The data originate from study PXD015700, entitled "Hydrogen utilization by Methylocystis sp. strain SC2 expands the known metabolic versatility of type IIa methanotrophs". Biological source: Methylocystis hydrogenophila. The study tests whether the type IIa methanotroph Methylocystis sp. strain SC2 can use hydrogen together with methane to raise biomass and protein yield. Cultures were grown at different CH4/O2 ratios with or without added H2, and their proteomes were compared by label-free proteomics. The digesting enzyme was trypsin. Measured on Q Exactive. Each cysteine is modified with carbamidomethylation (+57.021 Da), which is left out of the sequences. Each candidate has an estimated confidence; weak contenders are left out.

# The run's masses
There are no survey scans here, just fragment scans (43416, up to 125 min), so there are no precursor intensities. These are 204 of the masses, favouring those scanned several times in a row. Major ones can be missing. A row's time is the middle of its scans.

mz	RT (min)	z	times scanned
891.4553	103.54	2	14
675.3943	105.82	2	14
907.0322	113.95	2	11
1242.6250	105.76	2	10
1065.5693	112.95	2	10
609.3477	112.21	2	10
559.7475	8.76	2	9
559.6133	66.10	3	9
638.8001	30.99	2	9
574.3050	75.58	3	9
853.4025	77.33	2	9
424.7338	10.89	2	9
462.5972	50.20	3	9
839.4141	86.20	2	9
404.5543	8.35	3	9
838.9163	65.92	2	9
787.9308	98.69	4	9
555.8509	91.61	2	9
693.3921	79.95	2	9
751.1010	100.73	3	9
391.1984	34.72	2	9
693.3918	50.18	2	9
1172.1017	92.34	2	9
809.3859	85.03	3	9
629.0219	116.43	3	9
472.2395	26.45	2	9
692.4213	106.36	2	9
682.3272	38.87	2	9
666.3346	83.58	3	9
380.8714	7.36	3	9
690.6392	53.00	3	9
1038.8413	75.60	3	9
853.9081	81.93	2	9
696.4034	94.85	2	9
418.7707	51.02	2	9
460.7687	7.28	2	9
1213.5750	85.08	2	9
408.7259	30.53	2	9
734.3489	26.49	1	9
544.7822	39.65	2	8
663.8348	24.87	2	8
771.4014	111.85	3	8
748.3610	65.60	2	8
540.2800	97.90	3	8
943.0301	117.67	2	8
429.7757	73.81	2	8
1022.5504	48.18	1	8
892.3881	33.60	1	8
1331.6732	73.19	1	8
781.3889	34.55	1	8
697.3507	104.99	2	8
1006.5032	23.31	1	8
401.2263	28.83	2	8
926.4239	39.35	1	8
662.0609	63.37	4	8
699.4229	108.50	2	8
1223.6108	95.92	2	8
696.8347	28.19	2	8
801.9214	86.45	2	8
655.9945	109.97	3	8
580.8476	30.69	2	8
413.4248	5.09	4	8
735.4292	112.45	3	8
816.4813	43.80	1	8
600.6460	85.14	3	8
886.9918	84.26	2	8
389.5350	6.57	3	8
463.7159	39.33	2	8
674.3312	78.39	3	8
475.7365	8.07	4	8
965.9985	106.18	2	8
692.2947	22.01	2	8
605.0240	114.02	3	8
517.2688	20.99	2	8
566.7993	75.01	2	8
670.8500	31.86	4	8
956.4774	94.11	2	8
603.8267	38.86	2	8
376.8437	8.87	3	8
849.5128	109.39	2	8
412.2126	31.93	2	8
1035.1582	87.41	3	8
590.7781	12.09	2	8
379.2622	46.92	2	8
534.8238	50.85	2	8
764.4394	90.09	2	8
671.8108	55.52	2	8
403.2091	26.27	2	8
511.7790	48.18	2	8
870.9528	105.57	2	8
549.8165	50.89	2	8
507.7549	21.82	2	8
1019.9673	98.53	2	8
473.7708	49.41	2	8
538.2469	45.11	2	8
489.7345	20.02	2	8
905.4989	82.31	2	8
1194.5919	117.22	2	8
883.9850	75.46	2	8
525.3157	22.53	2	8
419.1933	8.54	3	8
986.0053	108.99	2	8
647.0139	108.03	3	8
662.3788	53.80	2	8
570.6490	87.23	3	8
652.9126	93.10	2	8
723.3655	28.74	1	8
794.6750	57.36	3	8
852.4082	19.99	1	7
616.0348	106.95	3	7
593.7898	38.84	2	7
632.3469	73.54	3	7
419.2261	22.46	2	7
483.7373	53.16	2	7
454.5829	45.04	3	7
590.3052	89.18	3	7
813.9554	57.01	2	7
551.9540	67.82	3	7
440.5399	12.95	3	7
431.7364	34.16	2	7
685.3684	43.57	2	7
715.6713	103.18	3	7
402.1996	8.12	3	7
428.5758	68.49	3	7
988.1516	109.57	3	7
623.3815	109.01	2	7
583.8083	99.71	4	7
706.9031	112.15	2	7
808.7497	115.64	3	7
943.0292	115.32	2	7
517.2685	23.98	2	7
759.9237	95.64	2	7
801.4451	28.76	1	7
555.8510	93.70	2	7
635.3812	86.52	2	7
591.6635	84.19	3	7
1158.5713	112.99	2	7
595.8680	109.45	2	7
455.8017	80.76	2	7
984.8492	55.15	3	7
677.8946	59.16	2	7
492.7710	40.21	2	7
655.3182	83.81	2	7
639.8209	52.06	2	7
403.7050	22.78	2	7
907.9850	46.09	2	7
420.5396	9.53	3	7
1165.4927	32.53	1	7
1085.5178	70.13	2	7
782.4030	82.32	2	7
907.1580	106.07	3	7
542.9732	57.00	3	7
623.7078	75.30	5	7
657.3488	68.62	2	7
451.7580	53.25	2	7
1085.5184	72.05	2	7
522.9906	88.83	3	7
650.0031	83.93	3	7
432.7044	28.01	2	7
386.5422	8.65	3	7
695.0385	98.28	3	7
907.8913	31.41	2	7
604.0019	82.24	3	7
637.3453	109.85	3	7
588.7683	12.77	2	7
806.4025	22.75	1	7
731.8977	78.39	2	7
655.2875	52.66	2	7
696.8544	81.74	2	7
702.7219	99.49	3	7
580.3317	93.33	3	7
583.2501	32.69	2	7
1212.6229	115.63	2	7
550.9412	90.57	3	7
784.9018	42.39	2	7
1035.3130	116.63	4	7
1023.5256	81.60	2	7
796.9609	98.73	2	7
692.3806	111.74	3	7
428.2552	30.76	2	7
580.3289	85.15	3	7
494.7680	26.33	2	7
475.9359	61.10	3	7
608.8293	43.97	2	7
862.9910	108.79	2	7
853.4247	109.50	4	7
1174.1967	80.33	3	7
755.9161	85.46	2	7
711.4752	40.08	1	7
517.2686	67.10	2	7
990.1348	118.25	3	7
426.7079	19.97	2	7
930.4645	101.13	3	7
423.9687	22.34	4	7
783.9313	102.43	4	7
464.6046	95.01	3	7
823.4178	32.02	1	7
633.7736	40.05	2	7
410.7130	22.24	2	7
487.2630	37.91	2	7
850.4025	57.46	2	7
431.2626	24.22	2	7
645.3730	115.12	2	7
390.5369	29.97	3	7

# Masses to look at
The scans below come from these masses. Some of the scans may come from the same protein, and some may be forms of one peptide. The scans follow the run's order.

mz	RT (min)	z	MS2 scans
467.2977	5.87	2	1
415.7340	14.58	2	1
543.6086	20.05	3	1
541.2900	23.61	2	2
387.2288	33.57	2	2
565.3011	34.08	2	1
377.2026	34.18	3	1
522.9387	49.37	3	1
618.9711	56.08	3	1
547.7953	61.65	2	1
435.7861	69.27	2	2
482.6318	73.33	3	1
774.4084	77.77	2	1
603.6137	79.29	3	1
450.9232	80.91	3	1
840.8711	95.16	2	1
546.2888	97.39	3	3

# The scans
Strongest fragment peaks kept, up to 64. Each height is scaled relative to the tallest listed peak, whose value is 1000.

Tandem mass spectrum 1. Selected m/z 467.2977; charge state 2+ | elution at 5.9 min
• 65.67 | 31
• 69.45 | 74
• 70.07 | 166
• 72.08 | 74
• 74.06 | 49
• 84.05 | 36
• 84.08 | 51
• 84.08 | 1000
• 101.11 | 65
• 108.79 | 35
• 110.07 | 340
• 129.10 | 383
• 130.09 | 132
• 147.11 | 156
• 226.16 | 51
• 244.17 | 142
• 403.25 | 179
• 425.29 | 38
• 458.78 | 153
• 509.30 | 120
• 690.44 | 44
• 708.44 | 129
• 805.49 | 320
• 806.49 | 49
Rank 1: KPAKPPAPK 99%
Matched peaks: 70.07 is immonium P, 84.08 is immonium K-NH3, 101.11 is a1, 129.10 is y1-H2O, 130.09 is y1-NH3, 147.11 is y1, 226.16 is b2, 244.17 is y2, 403.25 is y8^2, 425.29 is b4, 458.78 is parent-NH3^2, 509.30 is y5, 690.44 is b7, 708.44 is y7, 805.49 is y8

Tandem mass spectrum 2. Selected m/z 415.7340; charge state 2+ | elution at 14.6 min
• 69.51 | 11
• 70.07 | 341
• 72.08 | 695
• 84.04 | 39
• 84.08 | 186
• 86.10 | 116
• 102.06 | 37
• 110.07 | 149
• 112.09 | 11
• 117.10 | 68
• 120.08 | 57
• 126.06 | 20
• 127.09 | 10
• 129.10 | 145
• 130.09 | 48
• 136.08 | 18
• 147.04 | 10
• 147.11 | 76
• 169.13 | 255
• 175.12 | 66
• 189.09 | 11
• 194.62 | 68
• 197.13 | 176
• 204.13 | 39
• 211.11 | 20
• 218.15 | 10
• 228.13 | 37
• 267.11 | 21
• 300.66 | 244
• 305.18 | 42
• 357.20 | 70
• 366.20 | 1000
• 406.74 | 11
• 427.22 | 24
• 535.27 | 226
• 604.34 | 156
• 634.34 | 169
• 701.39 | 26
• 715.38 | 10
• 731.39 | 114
Rank 1: VPVTESAK 99%
Matched peaks: 70.07 is immonium P, 72.08 is immonium V, 84.04 is immonium E-H2O, 84.08 is immonium K-NH3, 102.06 is immonium E, 129.10 is y1-H2O, 130.09 is y1-NH3, 147.11 is y1, 169.13 is a2, 197.13 is b2, 218.15 is y2, 305.18 is y3, 357.20 is y7-H2O^2, 366.20 is y7^2, 427.22 is internal PVTE, 535.27 is y5, 634.34 is y6, 731.39 is y7

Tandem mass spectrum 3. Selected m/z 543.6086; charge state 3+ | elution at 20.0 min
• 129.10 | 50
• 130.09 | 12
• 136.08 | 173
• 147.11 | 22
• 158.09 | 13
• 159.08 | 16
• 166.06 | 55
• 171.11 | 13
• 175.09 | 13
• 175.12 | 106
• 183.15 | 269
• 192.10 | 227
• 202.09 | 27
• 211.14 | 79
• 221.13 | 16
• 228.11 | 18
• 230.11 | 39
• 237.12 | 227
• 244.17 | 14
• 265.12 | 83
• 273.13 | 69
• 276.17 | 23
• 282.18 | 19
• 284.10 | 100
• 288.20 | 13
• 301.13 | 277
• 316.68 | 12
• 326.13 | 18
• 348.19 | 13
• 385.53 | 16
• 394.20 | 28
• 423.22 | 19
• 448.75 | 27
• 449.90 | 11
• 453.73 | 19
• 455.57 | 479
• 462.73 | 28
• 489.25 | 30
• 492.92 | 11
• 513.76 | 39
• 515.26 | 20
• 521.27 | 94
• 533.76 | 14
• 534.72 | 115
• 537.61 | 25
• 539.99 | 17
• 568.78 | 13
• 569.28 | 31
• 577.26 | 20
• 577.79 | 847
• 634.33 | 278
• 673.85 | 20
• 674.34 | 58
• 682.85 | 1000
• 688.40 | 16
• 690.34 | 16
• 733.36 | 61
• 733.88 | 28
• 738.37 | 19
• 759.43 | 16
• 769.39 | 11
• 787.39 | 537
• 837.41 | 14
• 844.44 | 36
Rank 1: YTPIAGHRPDSSATR 98%
Matched peaks: 136.08 is immonium Y, 158.09 is y1-NH3, 159.08 is internal SA, 175.12 is y1, 183.15 is internal PI-CO, 211.14 is internal PI, 237.12 is a2, 265.12 is b2, 276.17 is y2, 282.18 is internal PIA, 423.22 is y12^3, 455.57 is y13^3, 489.25 is y14^3, 513.76 is y9^2, 521.27 is y5, 537.61 is parent-H2O^3, 568.78 is y11-H2O^2, 569.28 is y11-NH3^2, 577.79 is y11^2, 634.33 is y12^2, 673.85 is y13-H2O^2, 674.34 is y13-NH3^2, 682.85 is y13^2

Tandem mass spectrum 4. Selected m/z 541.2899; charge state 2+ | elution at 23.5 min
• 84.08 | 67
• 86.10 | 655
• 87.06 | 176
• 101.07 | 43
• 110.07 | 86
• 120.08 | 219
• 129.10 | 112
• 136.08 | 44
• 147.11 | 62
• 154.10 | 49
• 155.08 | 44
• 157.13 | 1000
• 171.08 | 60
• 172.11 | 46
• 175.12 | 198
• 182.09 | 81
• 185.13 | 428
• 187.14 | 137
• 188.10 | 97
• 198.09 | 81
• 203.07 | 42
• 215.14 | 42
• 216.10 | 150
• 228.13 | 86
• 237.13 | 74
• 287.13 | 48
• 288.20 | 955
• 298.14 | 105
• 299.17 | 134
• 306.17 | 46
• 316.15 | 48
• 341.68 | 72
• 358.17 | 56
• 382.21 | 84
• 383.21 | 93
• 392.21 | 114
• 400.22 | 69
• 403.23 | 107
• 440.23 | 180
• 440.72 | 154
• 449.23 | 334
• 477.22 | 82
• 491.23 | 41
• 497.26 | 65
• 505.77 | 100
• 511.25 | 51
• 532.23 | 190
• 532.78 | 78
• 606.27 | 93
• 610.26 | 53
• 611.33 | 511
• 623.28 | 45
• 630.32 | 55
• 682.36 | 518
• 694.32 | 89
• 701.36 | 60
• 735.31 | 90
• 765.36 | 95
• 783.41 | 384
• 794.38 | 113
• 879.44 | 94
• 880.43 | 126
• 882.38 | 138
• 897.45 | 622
Rank 1: ALNTAAHDLR 99%
Matched peaks: 86.10 is immonium L/I, 87.06 is immonium N, 110.07 is immonium H, 157.13 is a2, 175.12 is y1, 185.13 is b2, 188.10 is internal NT-CO, 198.09 is internal NT-H2O, 216.10 is internal NT, 228.13 is internal LN, 287.13 is internal NTA, 288.20 is y2, 299.17 is b3, 306.17 is y5^2, 341.68 is y6^2, 358.17 is internal NTAA, 382.21 is b4-H2O, 383.21 is y7-H2O^2, 392.21 is y7^2, 400.22 is b4, 403.23 is y3, 440.23 is y8-H2O^2, 440.72 is y8-NH3^2, 449.23 is y8^2, 497.26 is y9-NH3^2, 505.77 is y9^2, 532.78 is parent-NH3^2, 611.33 is y5, 682.36 is y6, 783.41 is y7, 794.38 is b8, 879.44 is y8-H2O, 880.43 is y8-NH3, 897.45 is y8
Probable second peptide in the scan: DSLAAM[Oxidation]TAER, charge 2, m/z 540.75; its peaks: 203.07 is b2, 316.15 is b3, 623.28 is y5, 694.32 is y6, 765.36 is y7

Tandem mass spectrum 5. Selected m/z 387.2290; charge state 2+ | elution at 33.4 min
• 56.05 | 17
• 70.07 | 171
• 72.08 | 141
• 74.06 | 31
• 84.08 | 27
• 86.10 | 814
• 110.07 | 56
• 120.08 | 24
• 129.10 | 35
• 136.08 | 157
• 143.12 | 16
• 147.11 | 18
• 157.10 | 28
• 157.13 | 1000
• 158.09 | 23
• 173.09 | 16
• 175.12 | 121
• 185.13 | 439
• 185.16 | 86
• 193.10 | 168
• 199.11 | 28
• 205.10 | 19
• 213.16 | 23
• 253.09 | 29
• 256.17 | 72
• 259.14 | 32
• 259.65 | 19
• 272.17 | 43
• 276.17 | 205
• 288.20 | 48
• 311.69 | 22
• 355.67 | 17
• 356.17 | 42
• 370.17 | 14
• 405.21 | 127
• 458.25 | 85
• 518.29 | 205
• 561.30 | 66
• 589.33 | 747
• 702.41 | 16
Rank 1: ALALETR 99%
Matched peaks: 74.06 is immonium T, 86.10 is immonium L/I, 157.13 is a2, 158.09 is y1-NH3, 175.12 is y1, 185.13 is b2, 256.17 is b3, 259.14 is y2-NH3, 259.65 is y4^2, 276.17 is y2, 405.21 is y3, 518.29 is y4, 589.33 is y5, 702.41 is y6

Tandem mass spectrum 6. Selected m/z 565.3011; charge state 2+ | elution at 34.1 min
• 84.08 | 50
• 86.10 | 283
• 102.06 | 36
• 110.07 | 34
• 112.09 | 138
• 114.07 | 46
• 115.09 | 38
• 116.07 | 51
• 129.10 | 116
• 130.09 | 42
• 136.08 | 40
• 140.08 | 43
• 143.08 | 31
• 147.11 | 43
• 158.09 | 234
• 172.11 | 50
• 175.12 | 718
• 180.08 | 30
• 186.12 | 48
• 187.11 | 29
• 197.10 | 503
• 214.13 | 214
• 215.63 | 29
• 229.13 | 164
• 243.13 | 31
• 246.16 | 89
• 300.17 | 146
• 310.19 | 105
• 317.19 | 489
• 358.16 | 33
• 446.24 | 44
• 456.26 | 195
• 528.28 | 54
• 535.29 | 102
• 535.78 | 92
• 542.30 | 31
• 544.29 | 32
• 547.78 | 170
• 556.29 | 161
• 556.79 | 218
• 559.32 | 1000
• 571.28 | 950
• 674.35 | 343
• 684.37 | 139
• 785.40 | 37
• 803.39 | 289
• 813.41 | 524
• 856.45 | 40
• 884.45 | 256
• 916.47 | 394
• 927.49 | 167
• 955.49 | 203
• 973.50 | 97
Rank 1: GRLEDLEAAR 99%
Matched peaks: 86.10 is immonium L/I, 102.06 is immonium E, 112.09 is immonium R-NH3, 115.09 is internal AA-CO, 143.08 is internal AA, 158.09 is y1-NH3, 175.12 is y1, 197.10 is b2-NH3, 214.13 is b2, 229.13 is y2-NH3, 243.13 is internal LE, 246.16 is y2, 300.17 is y3-NH3, 310.19 is b3-NH3, 317.19 is y3, 358.16 is internal LED, 446.24 is y4, 456.26 is b4, 528.28 is y9-NH3^2, 542.30 is y5-NH3, 556.29 is parent-H2O^2, 556.79 is parent-NH3^2, 559.32 is y5, 571.28 is b5, 674.35 is y6, 684.37 is b6, 803.39 is y7, 813.41 is b7, 856.45 is a8, 884.45 is b8, 916.47 is y8, 927.49 is a9, 955.49 is b9

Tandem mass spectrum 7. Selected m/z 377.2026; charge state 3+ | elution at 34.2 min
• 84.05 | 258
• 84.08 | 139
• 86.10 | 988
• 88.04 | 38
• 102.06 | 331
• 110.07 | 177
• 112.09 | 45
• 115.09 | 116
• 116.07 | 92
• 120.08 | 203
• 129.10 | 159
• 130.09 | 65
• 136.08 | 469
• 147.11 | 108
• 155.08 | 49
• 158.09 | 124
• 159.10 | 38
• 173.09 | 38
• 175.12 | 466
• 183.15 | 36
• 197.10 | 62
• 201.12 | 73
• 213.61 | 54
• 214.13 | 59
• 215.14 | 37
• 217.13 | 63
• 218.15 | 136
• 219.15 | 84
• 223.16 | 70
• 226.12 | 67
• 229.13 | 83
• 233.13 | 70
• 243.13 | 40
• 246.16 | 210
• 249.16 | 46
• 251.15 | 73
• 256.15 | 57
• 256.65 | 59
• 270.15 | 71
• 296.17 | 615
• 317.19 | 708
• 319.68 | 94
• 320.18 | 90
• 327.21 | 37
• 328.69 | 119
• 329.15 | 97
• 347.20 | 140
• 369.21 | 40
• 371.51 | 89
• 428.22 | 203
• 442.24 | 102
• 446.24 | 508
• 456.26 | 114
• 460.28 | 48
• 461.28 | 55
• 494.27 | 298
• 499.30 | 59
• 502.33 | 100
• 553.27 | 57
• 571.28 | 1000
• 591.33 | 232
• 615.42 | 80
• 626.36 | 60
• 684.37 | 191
Same neutral mass as scan 6, at another charge and at about the same time. Recurring here: scan 6's b2, b4, b5, b6, y1, y2, y3 and y4.
Rank 1: GRLEDLEAAR 99%
Matched peaks: 84.05 is immonium E-H2O, 86.10 is immonium L/I, 88.04 is immonium D, 102.06 is immonium E, 112.09 is immonium R-NH3, 158.09 is y1-NH3, 159.10 is y3^2, 175.12 is y1, 197.10 is b2-NH3, 214.13 is b2, 215.14 is internal LE-CO, 229.13 is y2-NH3, 243.13 is internal LE, 246.16 is y2, 317.19 is y3, 327.21 is b3, 428.22 is y4-H2O, 446.24 is y4, 456.26 is b4, 553.27 is b5-H2O, 571.28 is b5, 684.37 is b6

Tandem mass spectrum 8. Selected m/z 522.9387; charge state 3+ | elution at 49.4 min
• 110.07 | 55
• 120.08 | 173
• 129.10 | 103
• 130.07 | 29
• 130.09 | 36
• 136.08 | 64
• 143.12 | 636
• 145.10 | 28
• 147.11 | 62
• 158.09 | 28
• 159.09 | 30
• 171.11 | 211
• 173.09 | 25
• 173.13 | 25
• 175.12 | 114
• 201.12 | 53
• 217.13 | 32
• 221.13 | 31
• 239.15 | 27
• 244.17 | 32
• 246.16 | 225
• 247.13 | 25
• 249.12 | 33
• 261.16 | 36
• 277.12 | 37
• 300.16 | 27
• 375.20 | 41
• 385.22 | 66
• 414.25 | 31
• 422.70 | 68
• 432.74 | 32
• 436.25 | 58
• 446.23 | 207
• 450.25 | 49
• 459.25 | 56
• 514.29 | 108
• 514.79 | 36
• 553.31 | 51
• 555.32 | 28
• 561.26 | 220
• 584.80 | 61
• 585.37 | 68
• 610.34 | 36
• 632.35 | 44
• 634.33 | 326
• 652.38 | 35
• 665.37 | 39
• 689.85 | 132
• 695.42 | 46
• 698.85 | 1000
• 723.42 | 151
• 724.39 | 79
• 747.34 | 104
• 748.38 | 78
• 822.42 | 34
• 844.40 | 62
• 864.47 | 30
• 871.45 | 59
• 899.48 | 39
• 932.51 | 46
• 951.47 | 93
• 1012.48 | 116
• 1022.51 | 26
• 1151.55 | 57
Rank 1: AVEVRPAPWDAEAR 99%
Matched peaks: 143.12 is a2, 158.09 is y1-NH3, 159.09 is immonium W, 171.11 is b2, 175.12 is y1, 246.16 is y2, 300.16 is b3, 375.20 is y3, 385.22 is internal EVR, 422.70 is y7^2, 446.23 is y4, 555.32 is b5, 561.26 is y5, 584.80 is y10^2, 634.33 is y11^2, 652.38 is b6, 689.85 is y12-H2O^2, 695.42 is a7, 698.85 is y12^2, 723.42 is b7, 747.34 is y6, 748.38 is y13^2, 844.40 is y7, 1012.48 is y9, 1151.55 is y10-NH3

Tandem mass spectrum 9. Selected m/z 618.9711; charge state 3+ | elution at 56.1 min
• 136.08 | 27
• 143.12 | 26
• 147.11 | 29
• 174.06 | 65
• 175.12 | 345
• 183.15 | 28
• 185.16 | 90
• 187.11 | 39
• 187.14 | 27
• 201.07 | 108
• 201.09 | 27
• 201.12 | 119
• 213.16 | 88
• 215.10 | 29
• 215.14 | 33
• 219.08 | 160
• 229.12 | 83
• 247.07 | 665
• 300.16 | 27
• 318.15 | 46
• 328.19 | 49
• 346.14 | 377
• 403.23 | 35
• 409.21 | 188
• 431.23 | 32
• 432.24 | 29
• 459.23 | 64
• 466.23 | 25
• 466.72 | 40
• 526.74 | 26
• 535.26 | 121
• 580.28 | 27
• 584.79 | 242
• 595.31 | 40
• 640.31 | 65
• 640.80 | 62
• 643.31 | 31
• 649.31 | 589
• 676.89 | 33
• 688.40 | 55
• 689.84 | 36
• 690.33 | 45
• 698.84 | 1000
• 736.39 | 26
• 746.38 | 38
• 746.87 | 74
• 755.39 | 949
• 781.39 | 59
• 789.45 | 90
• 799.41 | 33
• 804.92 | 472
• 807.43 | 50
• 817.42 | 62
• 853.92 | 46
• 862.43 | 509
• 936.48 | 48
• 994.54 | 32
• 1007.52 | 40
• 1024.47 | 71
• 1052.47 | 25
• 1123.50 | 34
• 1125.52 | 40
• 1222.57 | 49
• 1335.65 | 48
Rank 1: MDVLVEVHN[Deamidated]ERELDR 99%
Matched peaks: 175.12 is y1, 185.16 is internal VL-CO, 187.11 is internal DV-CO, 201.12 is internal VE-CO, 213.16 is internal VL, 215.10 is internal DV, 219.08 is a2, 229.12 is internal VE, 247.07 is b2, 318.15 is a3, 328.19 is internal DVL, 346.14 is b3, 403.23 is y3, 409.21 is y6^2, 431.23 is a4, 459.23 is b4, 466.72 is y7^2, 526.74 is y8-NH3^2, 535.26 is y8^2, 584.79 is y9^2, 640.31 is y10-H2O^2, 640.80 is y10-NH3^2, 649.31 is y10^2, 689.84 is y11-H2O^2, 690.33 is y11-NH3^2, 698.84 is y11^2, 746.38 is y12-H2O^2, 746.87 is y12-NH3^2, 755.39 is y12^2, 799.41 is y6-H2O, 804.92 is y13^2, 817.42 is y6, 853.92 is y14-NH3^2, 862.43 is y14^2, 1052.47 is y8-NH3

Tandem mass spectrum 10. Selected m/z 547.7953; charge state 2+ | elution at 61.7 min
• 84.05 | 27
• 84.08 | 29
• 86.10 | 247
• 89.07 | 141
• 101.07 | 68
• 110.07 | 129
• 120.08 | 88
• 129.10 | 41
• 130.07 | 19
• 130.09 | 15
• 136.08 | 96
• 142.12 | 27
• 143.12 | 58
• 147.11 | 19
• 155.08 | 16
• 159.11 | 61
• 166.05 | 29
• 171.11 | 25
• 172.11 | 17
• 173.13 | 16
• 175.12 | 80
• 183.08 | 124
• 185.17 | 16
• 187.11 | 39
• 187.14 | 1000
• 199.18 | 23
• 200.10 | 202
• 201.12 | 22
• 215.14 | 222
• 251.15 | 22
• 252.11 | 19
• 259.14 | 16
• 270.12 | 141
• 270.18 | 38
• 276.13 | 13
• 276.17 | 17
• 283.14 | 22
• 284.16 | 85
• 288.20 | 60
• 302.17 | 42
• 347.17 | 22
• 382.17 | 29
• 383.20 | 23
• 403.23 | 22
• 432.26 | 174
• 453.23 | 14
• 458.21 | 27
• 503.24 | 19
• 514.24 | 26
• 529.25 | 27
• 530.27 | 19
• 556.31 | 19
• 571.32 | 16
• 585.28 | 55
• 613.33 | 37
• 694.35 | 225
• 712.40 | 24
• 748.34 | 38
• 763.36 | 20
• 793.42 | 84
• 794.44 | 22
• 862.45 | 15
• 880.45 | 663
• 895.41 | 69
Rank 1: TISVFDGVTR 99%
Matched peaks: 86.10 is immonium L/I, 120.08 is immonium F, 159.11 is internal SV-CO, 173.13 is internal IS-CO, 175.12 is y1, 187.11 is internal SV, 187.14 is a2, 201.12 is internal IS, 215.14 is b2, 259.14 is y2-NH3, 276.17 is y2, 284.16 is b3-H2O, 302.17 is b3, 432.26 is y4, 694.35 is y6, 793.42 is y7, 862.45 is y8-H2O, 880.45 is y8

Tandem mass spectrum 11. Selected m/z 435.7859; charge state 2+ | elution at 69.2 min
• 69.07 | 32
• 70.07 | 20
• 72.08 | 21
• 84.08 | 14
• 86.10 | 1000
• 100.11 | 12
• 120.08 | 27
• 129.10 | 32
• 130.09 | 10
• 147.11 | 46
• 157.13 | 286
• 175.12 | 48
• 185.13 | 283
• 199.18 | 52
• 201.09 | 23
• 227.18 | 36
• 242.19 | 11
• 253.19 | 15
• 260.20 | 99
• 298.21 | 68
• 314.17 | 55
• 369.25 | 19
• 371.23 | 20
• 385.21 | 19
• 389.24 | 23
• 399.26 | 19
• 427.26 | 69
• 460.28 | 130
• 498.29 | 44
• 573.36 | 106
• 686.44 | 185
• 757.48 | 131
Rank 1: IALIAEIK 99%
Matched peaks: 84.08 is immonium K-NH3, 86.10 is immonium L/I, 129.10 is y1-H2O, 130.09 is y1-NH3, 147.11 is y1, 157.13 is a2, 185.13 is b2, 199.18 is internal LI-CO, 201.09 is internal AE, 227.18 is internal LI, 242.19 is y2-H2O, 260.20 is y2, 298.21 is b3, 314.17 is internal IAE, 369.25 is internal ALIA, 371.23 is y3-H2O, 389.24 is y3, 427.26 is internal LIAE, 460.28 is y4, 573.36 is y5, 686.44 is y6, 757.48 is y7

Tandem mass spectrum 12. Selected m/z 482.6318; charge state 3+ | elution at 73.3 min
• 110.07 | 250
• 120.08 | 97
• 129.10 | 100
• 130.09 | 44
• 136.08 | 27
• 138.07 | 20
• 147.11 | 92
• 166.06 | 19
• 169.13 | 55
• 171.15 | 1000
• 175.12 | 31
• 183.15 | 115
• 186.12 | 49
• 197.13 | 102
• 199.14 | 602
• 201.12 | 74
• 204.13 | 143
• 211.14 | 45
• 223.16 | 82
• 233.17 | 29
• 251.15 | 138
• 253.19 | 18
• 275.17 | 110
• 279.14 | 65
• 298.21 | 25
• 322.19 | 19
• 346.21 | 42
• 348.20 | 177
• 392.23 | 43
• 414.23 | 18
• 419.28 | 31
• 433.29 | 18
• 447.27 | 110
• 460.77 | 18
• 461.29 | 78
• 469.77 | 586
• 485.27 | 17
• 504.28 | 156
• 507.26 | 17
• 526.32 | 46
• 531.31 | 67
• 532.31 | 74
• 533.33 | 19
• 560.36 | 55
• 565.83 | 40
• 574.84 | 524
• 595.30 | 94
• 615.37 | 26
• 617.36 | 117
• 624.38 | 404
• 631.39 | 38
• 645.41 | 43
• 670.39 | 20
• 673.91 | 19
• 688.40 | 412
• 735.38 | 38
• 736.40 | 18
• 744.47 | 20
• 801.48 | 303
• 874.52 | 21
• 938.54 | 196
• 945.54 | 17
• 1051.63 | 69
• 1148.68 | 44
Rank 1: VVVPIHIAIGTAAGK 99%
Matched peaks: 110.07 is immonium H, 129.10 is y1-H2O, 130.09 is y1-NH3, 147.11 is y1, 169.13 is internal VP-CO, 171.15 is a2, 183.15 is internal PI-CO, 186.12 is y2-H2O, 197.13 is internal VP, 199.14 is b2, 204.13 is y2, 211.14 is internal PI, 223.16 is internal IH-CO, 251.15 is internal IH, 275.17 is y3, 298.21 is b3, 322.19 is internal HIA, 346.21 is y4, 348.20 is internal PIH, 447.27 is internal VPIH, 460.77 is y10-H2O^2, 461.29 is internal PIHI, 469.77 is y10^2, 504.28 is y6, 526.32 is y11^2, 565.83 is y12-H2O^2, 574.84 is y12^2, 615.37 is y13-H2O^2, 617.36 is y7, 624.38 is y13^2, 645.41 is b6, 670.39 is y8-H2O, 673.91 is y14^2, 688.40 is y8, 801.48 is y9, 938.54 is y10, 1051.63 is y11, 1148.68 is y12

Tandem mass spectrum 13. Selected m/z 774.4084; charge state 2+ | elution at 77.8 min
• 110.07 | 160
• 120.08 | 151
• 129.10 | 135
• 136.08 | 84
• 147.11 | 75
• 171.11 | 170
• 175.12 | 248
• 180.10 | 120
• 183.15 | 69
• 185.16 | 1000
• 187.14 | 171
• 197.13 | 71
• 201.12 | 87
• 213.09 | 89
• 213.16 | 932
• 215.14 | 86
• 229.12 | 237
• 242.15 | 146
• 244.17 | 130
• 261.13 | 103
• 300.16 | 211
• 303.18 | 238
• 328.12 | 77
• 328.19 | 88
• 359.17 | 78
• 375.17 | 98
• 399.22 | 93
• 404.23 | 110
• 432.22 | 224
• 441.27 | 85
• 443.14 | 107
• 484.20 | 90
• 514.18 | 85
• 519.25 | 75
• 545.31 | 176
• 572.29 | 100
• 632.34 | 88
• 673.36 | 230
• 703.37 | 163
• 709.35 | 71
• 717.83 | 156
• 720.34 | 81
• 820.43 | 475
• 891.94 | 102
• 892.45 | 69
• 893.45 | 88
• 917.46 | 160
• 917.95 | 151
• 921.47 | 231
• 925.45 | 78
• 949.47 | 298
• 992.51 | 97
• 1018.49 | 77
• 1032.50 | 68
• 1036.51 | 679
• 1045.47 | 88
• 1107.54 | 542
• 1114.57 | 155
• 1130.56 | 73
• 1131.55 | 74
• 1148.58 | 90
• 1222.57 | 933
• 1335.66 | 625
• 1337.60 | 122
Rank 1: LVIDASEFQIEQR 99%
Matched peaks: 120.08 is immonium F, 175.12 is y1, 185.16 is a2, 201.12 is internal ID-CO, 213.16 is b2, 229.12 is internal ID, 242.15 is internal QI, 300.16 is internal IDA, 303.18 is y2, 399.22 is internal VIDA, 432.22 is y3, 441.27 is b4, 545.31 is y4, 673.36 is y5, 709.35 is y12-NH3^2, 820.43 is y6, 949.47 is y7, 1018.49 is y8-H2O, 1036.51 is y8, 1107.54 is y9, 1222.57 is y10, 1335.66 is y11

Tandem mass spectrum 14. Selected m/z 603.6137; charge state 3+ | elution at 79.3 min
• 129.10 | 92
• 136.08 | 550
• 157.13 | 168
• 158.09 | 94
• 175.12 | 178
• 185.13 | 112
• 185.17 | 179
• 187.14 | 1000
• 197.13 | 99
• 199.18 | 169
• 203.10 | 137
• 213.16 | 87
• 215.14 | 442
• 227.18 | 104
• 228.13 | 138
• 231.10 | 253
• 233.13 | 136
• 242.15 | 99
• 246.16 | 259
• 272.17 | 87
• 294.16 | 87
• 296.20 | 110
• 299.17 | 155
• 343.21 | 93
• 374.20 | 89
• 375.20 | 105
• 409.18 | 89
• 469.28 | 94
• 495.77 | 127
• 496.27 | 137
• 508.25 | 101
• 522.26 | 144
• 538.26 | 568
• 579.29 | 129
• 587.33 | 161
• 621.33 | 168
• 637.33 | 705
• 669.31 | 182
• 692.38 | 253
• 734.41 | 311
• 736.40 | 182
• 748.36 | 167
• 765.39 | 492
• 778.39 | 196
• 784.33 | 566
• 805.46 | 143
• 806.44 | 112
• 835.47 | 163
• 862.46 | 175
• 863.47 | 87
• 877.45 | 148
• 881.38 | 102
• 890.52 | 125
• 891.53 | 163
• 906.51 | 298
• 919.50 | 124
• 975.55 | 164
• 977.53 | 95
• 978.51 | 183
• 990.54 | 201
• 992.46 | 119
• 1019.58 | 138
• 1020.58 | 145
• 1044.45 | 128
Rank 1: KDFMFDPYQVYEAR 99%
Matched peaks: 136.08 is immonium Y, 158.09 is y1-NH3, 175.12 is y1, 246.16 is y2, 374.20 is y6-H2O^2, 375.20 is y3, 538.26 is y4, 637.33 is y5, 669.31 is b5, 748.36 is y6-NH3, 765.39 is y6, 784.33 is b6, 881.38 is b7, 1044.45 is b8

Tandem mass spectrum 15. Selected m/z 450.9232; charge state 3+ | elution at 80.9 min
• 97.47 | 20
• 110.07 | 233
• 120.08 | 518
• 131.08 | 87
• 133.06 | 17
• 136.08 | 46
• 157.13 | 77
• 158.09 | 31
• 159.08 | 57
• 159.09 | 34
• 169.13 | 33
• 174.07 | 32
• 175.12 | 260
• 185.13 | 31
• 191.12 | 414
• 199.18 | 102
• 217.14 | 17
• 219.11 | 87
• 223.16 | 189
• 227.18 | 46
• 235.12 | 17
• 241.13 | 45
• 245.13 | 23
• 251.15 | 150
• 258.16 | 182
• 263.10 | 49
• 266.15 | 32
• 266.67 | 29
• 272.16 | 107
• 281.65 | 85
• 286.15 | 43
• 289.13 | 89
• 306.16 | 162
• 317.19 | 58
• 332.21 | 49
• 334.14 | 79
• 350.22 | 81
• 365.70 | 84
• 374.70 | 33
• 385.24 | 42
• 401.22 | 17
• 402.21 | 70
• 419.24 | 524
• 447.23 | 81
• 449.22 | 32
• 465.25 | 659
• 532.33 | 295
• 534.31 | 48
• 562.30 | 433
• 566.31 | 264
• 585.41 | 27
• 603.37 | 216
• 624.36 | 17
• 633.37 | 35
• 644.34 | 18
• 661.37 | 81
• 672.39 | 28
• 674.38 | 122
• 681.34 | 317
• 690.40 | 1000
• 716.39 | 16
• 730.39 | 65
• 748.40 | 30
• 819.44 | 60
Rank 1: HIVDPVSALIMR 99%
Matched peaks: 110.07 is immonium H, 131.08 is internal SA-CO, 157.13 is internal AL-CO, 158.09 is y1-NH3, 159.08 is internal SA, 175.12 is y1, 185.13 is internal AL, 199.18 is internal LI-CO, 217.14 is internal IM-CO, 223.16 is a2, 227.18 is internal LI, 245.13 is internal IM, 251.15 is b2, 266.67 is y4^2, 272.16 is internal SAL, 281.65 is b5^2, 289.13 is y2-NH3, 306.16 is y2, 332.21 is b3-H2O, 350.22 is b3, 365.70 is b7-H2O^2, 374.70 is b7^2, 385.24 is internal SALI, 401.22 is b8-H2O^2, 402.21 is y3-NH3, 419.24 is y3, 447.23 is b4-H2O, 465.25 is b4, 532.33 is y4, 534.31 is a5, 562.30 is b5, 603.37 is y5, 633.37 is a6, 661.37 is b6, 672.39 is y6-H2O, 690.40 is y6, 730.39 is b7-H2O, 748.40 is b7, 819.44 is b8

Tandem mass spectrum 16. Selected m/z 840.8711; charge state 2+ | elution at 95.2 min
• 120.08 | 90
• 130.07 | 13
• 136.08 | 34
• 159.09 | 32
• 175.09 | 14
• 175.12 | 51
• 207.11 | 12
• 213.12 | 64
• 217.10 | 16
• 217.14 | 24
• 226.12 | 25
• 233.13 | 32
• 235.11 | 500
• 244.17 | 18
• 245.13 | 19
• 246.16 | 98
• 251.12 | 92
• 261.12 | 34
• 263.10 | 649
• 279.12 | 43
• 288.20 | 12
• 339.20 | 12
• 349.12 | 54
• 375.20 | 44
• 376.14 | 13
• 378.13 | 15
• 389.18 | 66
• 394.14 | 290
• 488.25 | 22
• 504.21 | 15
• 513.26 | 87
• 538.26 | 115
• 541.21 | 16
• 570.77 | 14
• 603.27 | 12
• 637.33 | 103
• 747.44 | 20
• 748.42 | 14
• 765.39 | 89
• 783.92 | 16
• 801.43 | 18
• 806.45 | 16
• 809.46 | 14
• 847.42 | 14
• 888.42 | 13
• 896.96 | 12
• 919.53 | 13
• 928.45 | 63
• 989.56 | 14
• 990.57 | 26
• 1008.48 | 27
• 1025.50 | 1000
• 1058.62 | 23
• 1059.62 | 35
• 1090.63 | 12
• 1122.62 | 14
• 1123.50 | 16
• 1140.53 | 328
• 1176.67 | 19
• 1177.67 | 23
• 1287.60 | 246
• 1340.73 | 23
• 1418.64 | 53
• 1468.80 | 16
Against scan 14, the neutral mass is about 128.09 Da lighter. The peaks in common include that scan's y1, y2, y3, y4, y5 and y6. Moved by the same mass: that scan's b5 to 541.21 (b4 here).
Rank 1: DFMFDPYQVYEAR 99%
Matched peaks: 120.08 is immonium F, 136.08 is immonium Y, 175.12 is y1, 233.13 is internal PY-CO, 235.11 is a2, 246.16 is y2, 251.12 is internal FM-CO, 261.12 is internal PY, 263.10 is b2, 279.12 is internal FM, 375.20 is y3, 376.14 is b3-H2O, 389.18 is internal PYQ, 394.14 is b3, 488.25 is internal PYQV, 504.21 is internal DPYQ, 513.26 is y8^2, 538.26 is y4, 541.21 is b4, 570.77 is y9^2, 637.33 is y5, 765.39 is y6, 928.45 is y7, 1008.48 is y8-NH3, 1025.50 is y8, 1123.50 is y9-NH3, 1140.53 is y9, 1287.60 is y10, 1418.64 is y11

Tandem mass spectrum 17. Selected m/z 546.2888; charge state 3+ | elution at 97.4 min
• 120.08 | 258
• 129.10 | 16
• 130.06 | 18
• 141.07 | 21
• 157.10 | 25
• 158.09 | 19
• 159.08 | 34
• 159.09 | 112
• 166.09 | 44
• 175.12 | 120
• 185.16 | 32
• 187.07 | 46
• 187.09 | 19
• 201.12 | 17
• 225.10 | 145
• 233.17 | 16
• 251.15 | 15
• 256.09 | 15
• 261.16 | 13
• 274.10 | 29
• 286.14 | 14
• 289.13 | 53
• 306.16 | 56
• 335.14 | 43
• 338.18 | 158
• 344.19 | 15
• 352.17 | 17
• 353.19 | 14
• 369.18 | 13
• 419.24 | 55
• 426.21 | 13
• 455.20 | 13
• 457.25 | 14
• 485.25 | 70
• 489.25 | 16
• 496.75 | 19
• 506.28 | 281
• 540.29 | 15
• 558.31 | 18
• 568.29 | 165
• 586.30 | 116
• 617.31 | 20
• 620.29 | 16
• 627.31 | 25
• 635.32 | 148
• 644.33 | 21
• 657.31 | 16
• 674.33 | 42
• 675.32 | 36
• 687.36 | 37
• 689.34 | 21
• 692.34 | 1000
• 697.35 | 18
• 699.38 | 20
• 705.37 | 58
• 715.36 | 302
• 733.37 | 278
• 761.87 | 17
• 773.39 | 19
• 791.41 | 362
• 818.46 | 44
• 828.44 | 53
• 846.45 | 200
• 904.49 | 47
Rank 1: SHIFTFLVGESLMR 99%
Matched peaks: 120.08 is immonium F, 129.10 is internal VG-CO, 157.10 is internal VG, 158.09 is y1-NH3, 159.08 is internal GE-CO, 175.12 is y1, 187.07 is internal GE, 201.12 is internal SL, 225.10 is b2, 233.17 is internal IF-CO, 251.15 is internal HI, 256.09 is internal GES-H2O, 261.16 is internal IF, 274.10 is internal GES, 286.14 is internal VGE, 289.13 is y2-NH3, 306.16 is y2, 338.18 is b3, 419.24 is y3, 457.25 is a4, 485.25 is b4, 489.25 is y4-NH3, 506.28 is y4, 540.29 is parent-H2O^3, 558.31 is a5, 568.29 is b5-H2O, 586.30 is b5, 617.31 is y5-H2O, 635.32 is y5, 674.33 is y6-H2O, 692.34 is y6, 705.37 is a6, 715.36 is b6-H2O, 733.37 is b6, 773.39 is y7-H2O, 791.41 is y7, 818.46 is a7, 828.44 is b7-H2O, 846.45 is b7, 904.49 is y8

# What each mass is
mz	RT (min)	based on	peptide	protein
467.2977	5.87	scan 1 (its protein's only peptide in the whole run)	KPAKPPAPK	OmpA family protein (A0ABX6EHT9) (rests on one peptide)
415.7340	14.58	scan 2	VPVTESAK	DUF3108 domain-containing protein (A0ABX6ELE9)
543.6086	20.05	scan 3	YTPIAGHRPDSSATR	DUF3108 domain-containing protein (A0ABX6ELE9)
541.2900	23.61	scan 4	ALNTAAHDLR	trpC
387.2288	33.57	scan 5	ALALETR	trpC
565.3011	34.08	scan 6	GRLEDLEAAR	trpC
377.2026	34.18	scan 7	GRLEDLEAAR	trpC
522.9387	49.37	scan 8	AVEVRPAPWDAEAR	a variant or close relative of DUF3108 domain-containing protein (A0ABX6ELE9)
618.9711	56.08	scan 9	MDVLVEVHN[Deamidated]ERELDR	a variant or close relative of trpC
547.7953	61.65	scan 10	TISVFDGVTR	DUF3108 domain-containing protein (A0ABX6ELE9)
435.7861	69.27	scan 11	IALIAEIK	trpC
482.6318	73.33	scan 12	VVVPIHIAIGTAAGK	DUF3108 domain-containing protein (A0ABX6ELE9)
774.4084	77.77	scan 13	LVIDASEFQIEQR	DUF3108 domain-containing protein (A0ABX6ELE9)
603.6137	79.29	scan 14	KDFMFDPYQVYEAR	trpC
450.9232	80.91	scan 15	HIVDPVSALIMR	DUF3108 domain-containing protein (A0ABX6ELE9)
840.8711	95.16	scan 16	DFMFDPYQVYEAR	trpC
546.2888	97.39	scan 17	SHIFTFLVGESLMR	trpC

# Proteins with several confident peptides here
- Scans 2, 3, 8, 10, 12, 13 and 15: 7 peptides of DUF3108 domain-containing protein (F7D13_14650, A0ABX6ELE9, Methylocystis rosea) or of its close relatives.
- Scans 4, 5, 6, 7, 9, 11, 14, 16 and 17: 8 peptides of Indole-3-glycerol phosphate synthase (trpC, A0ABX6EKE5, Methylocystis rosea) or of its close relatives.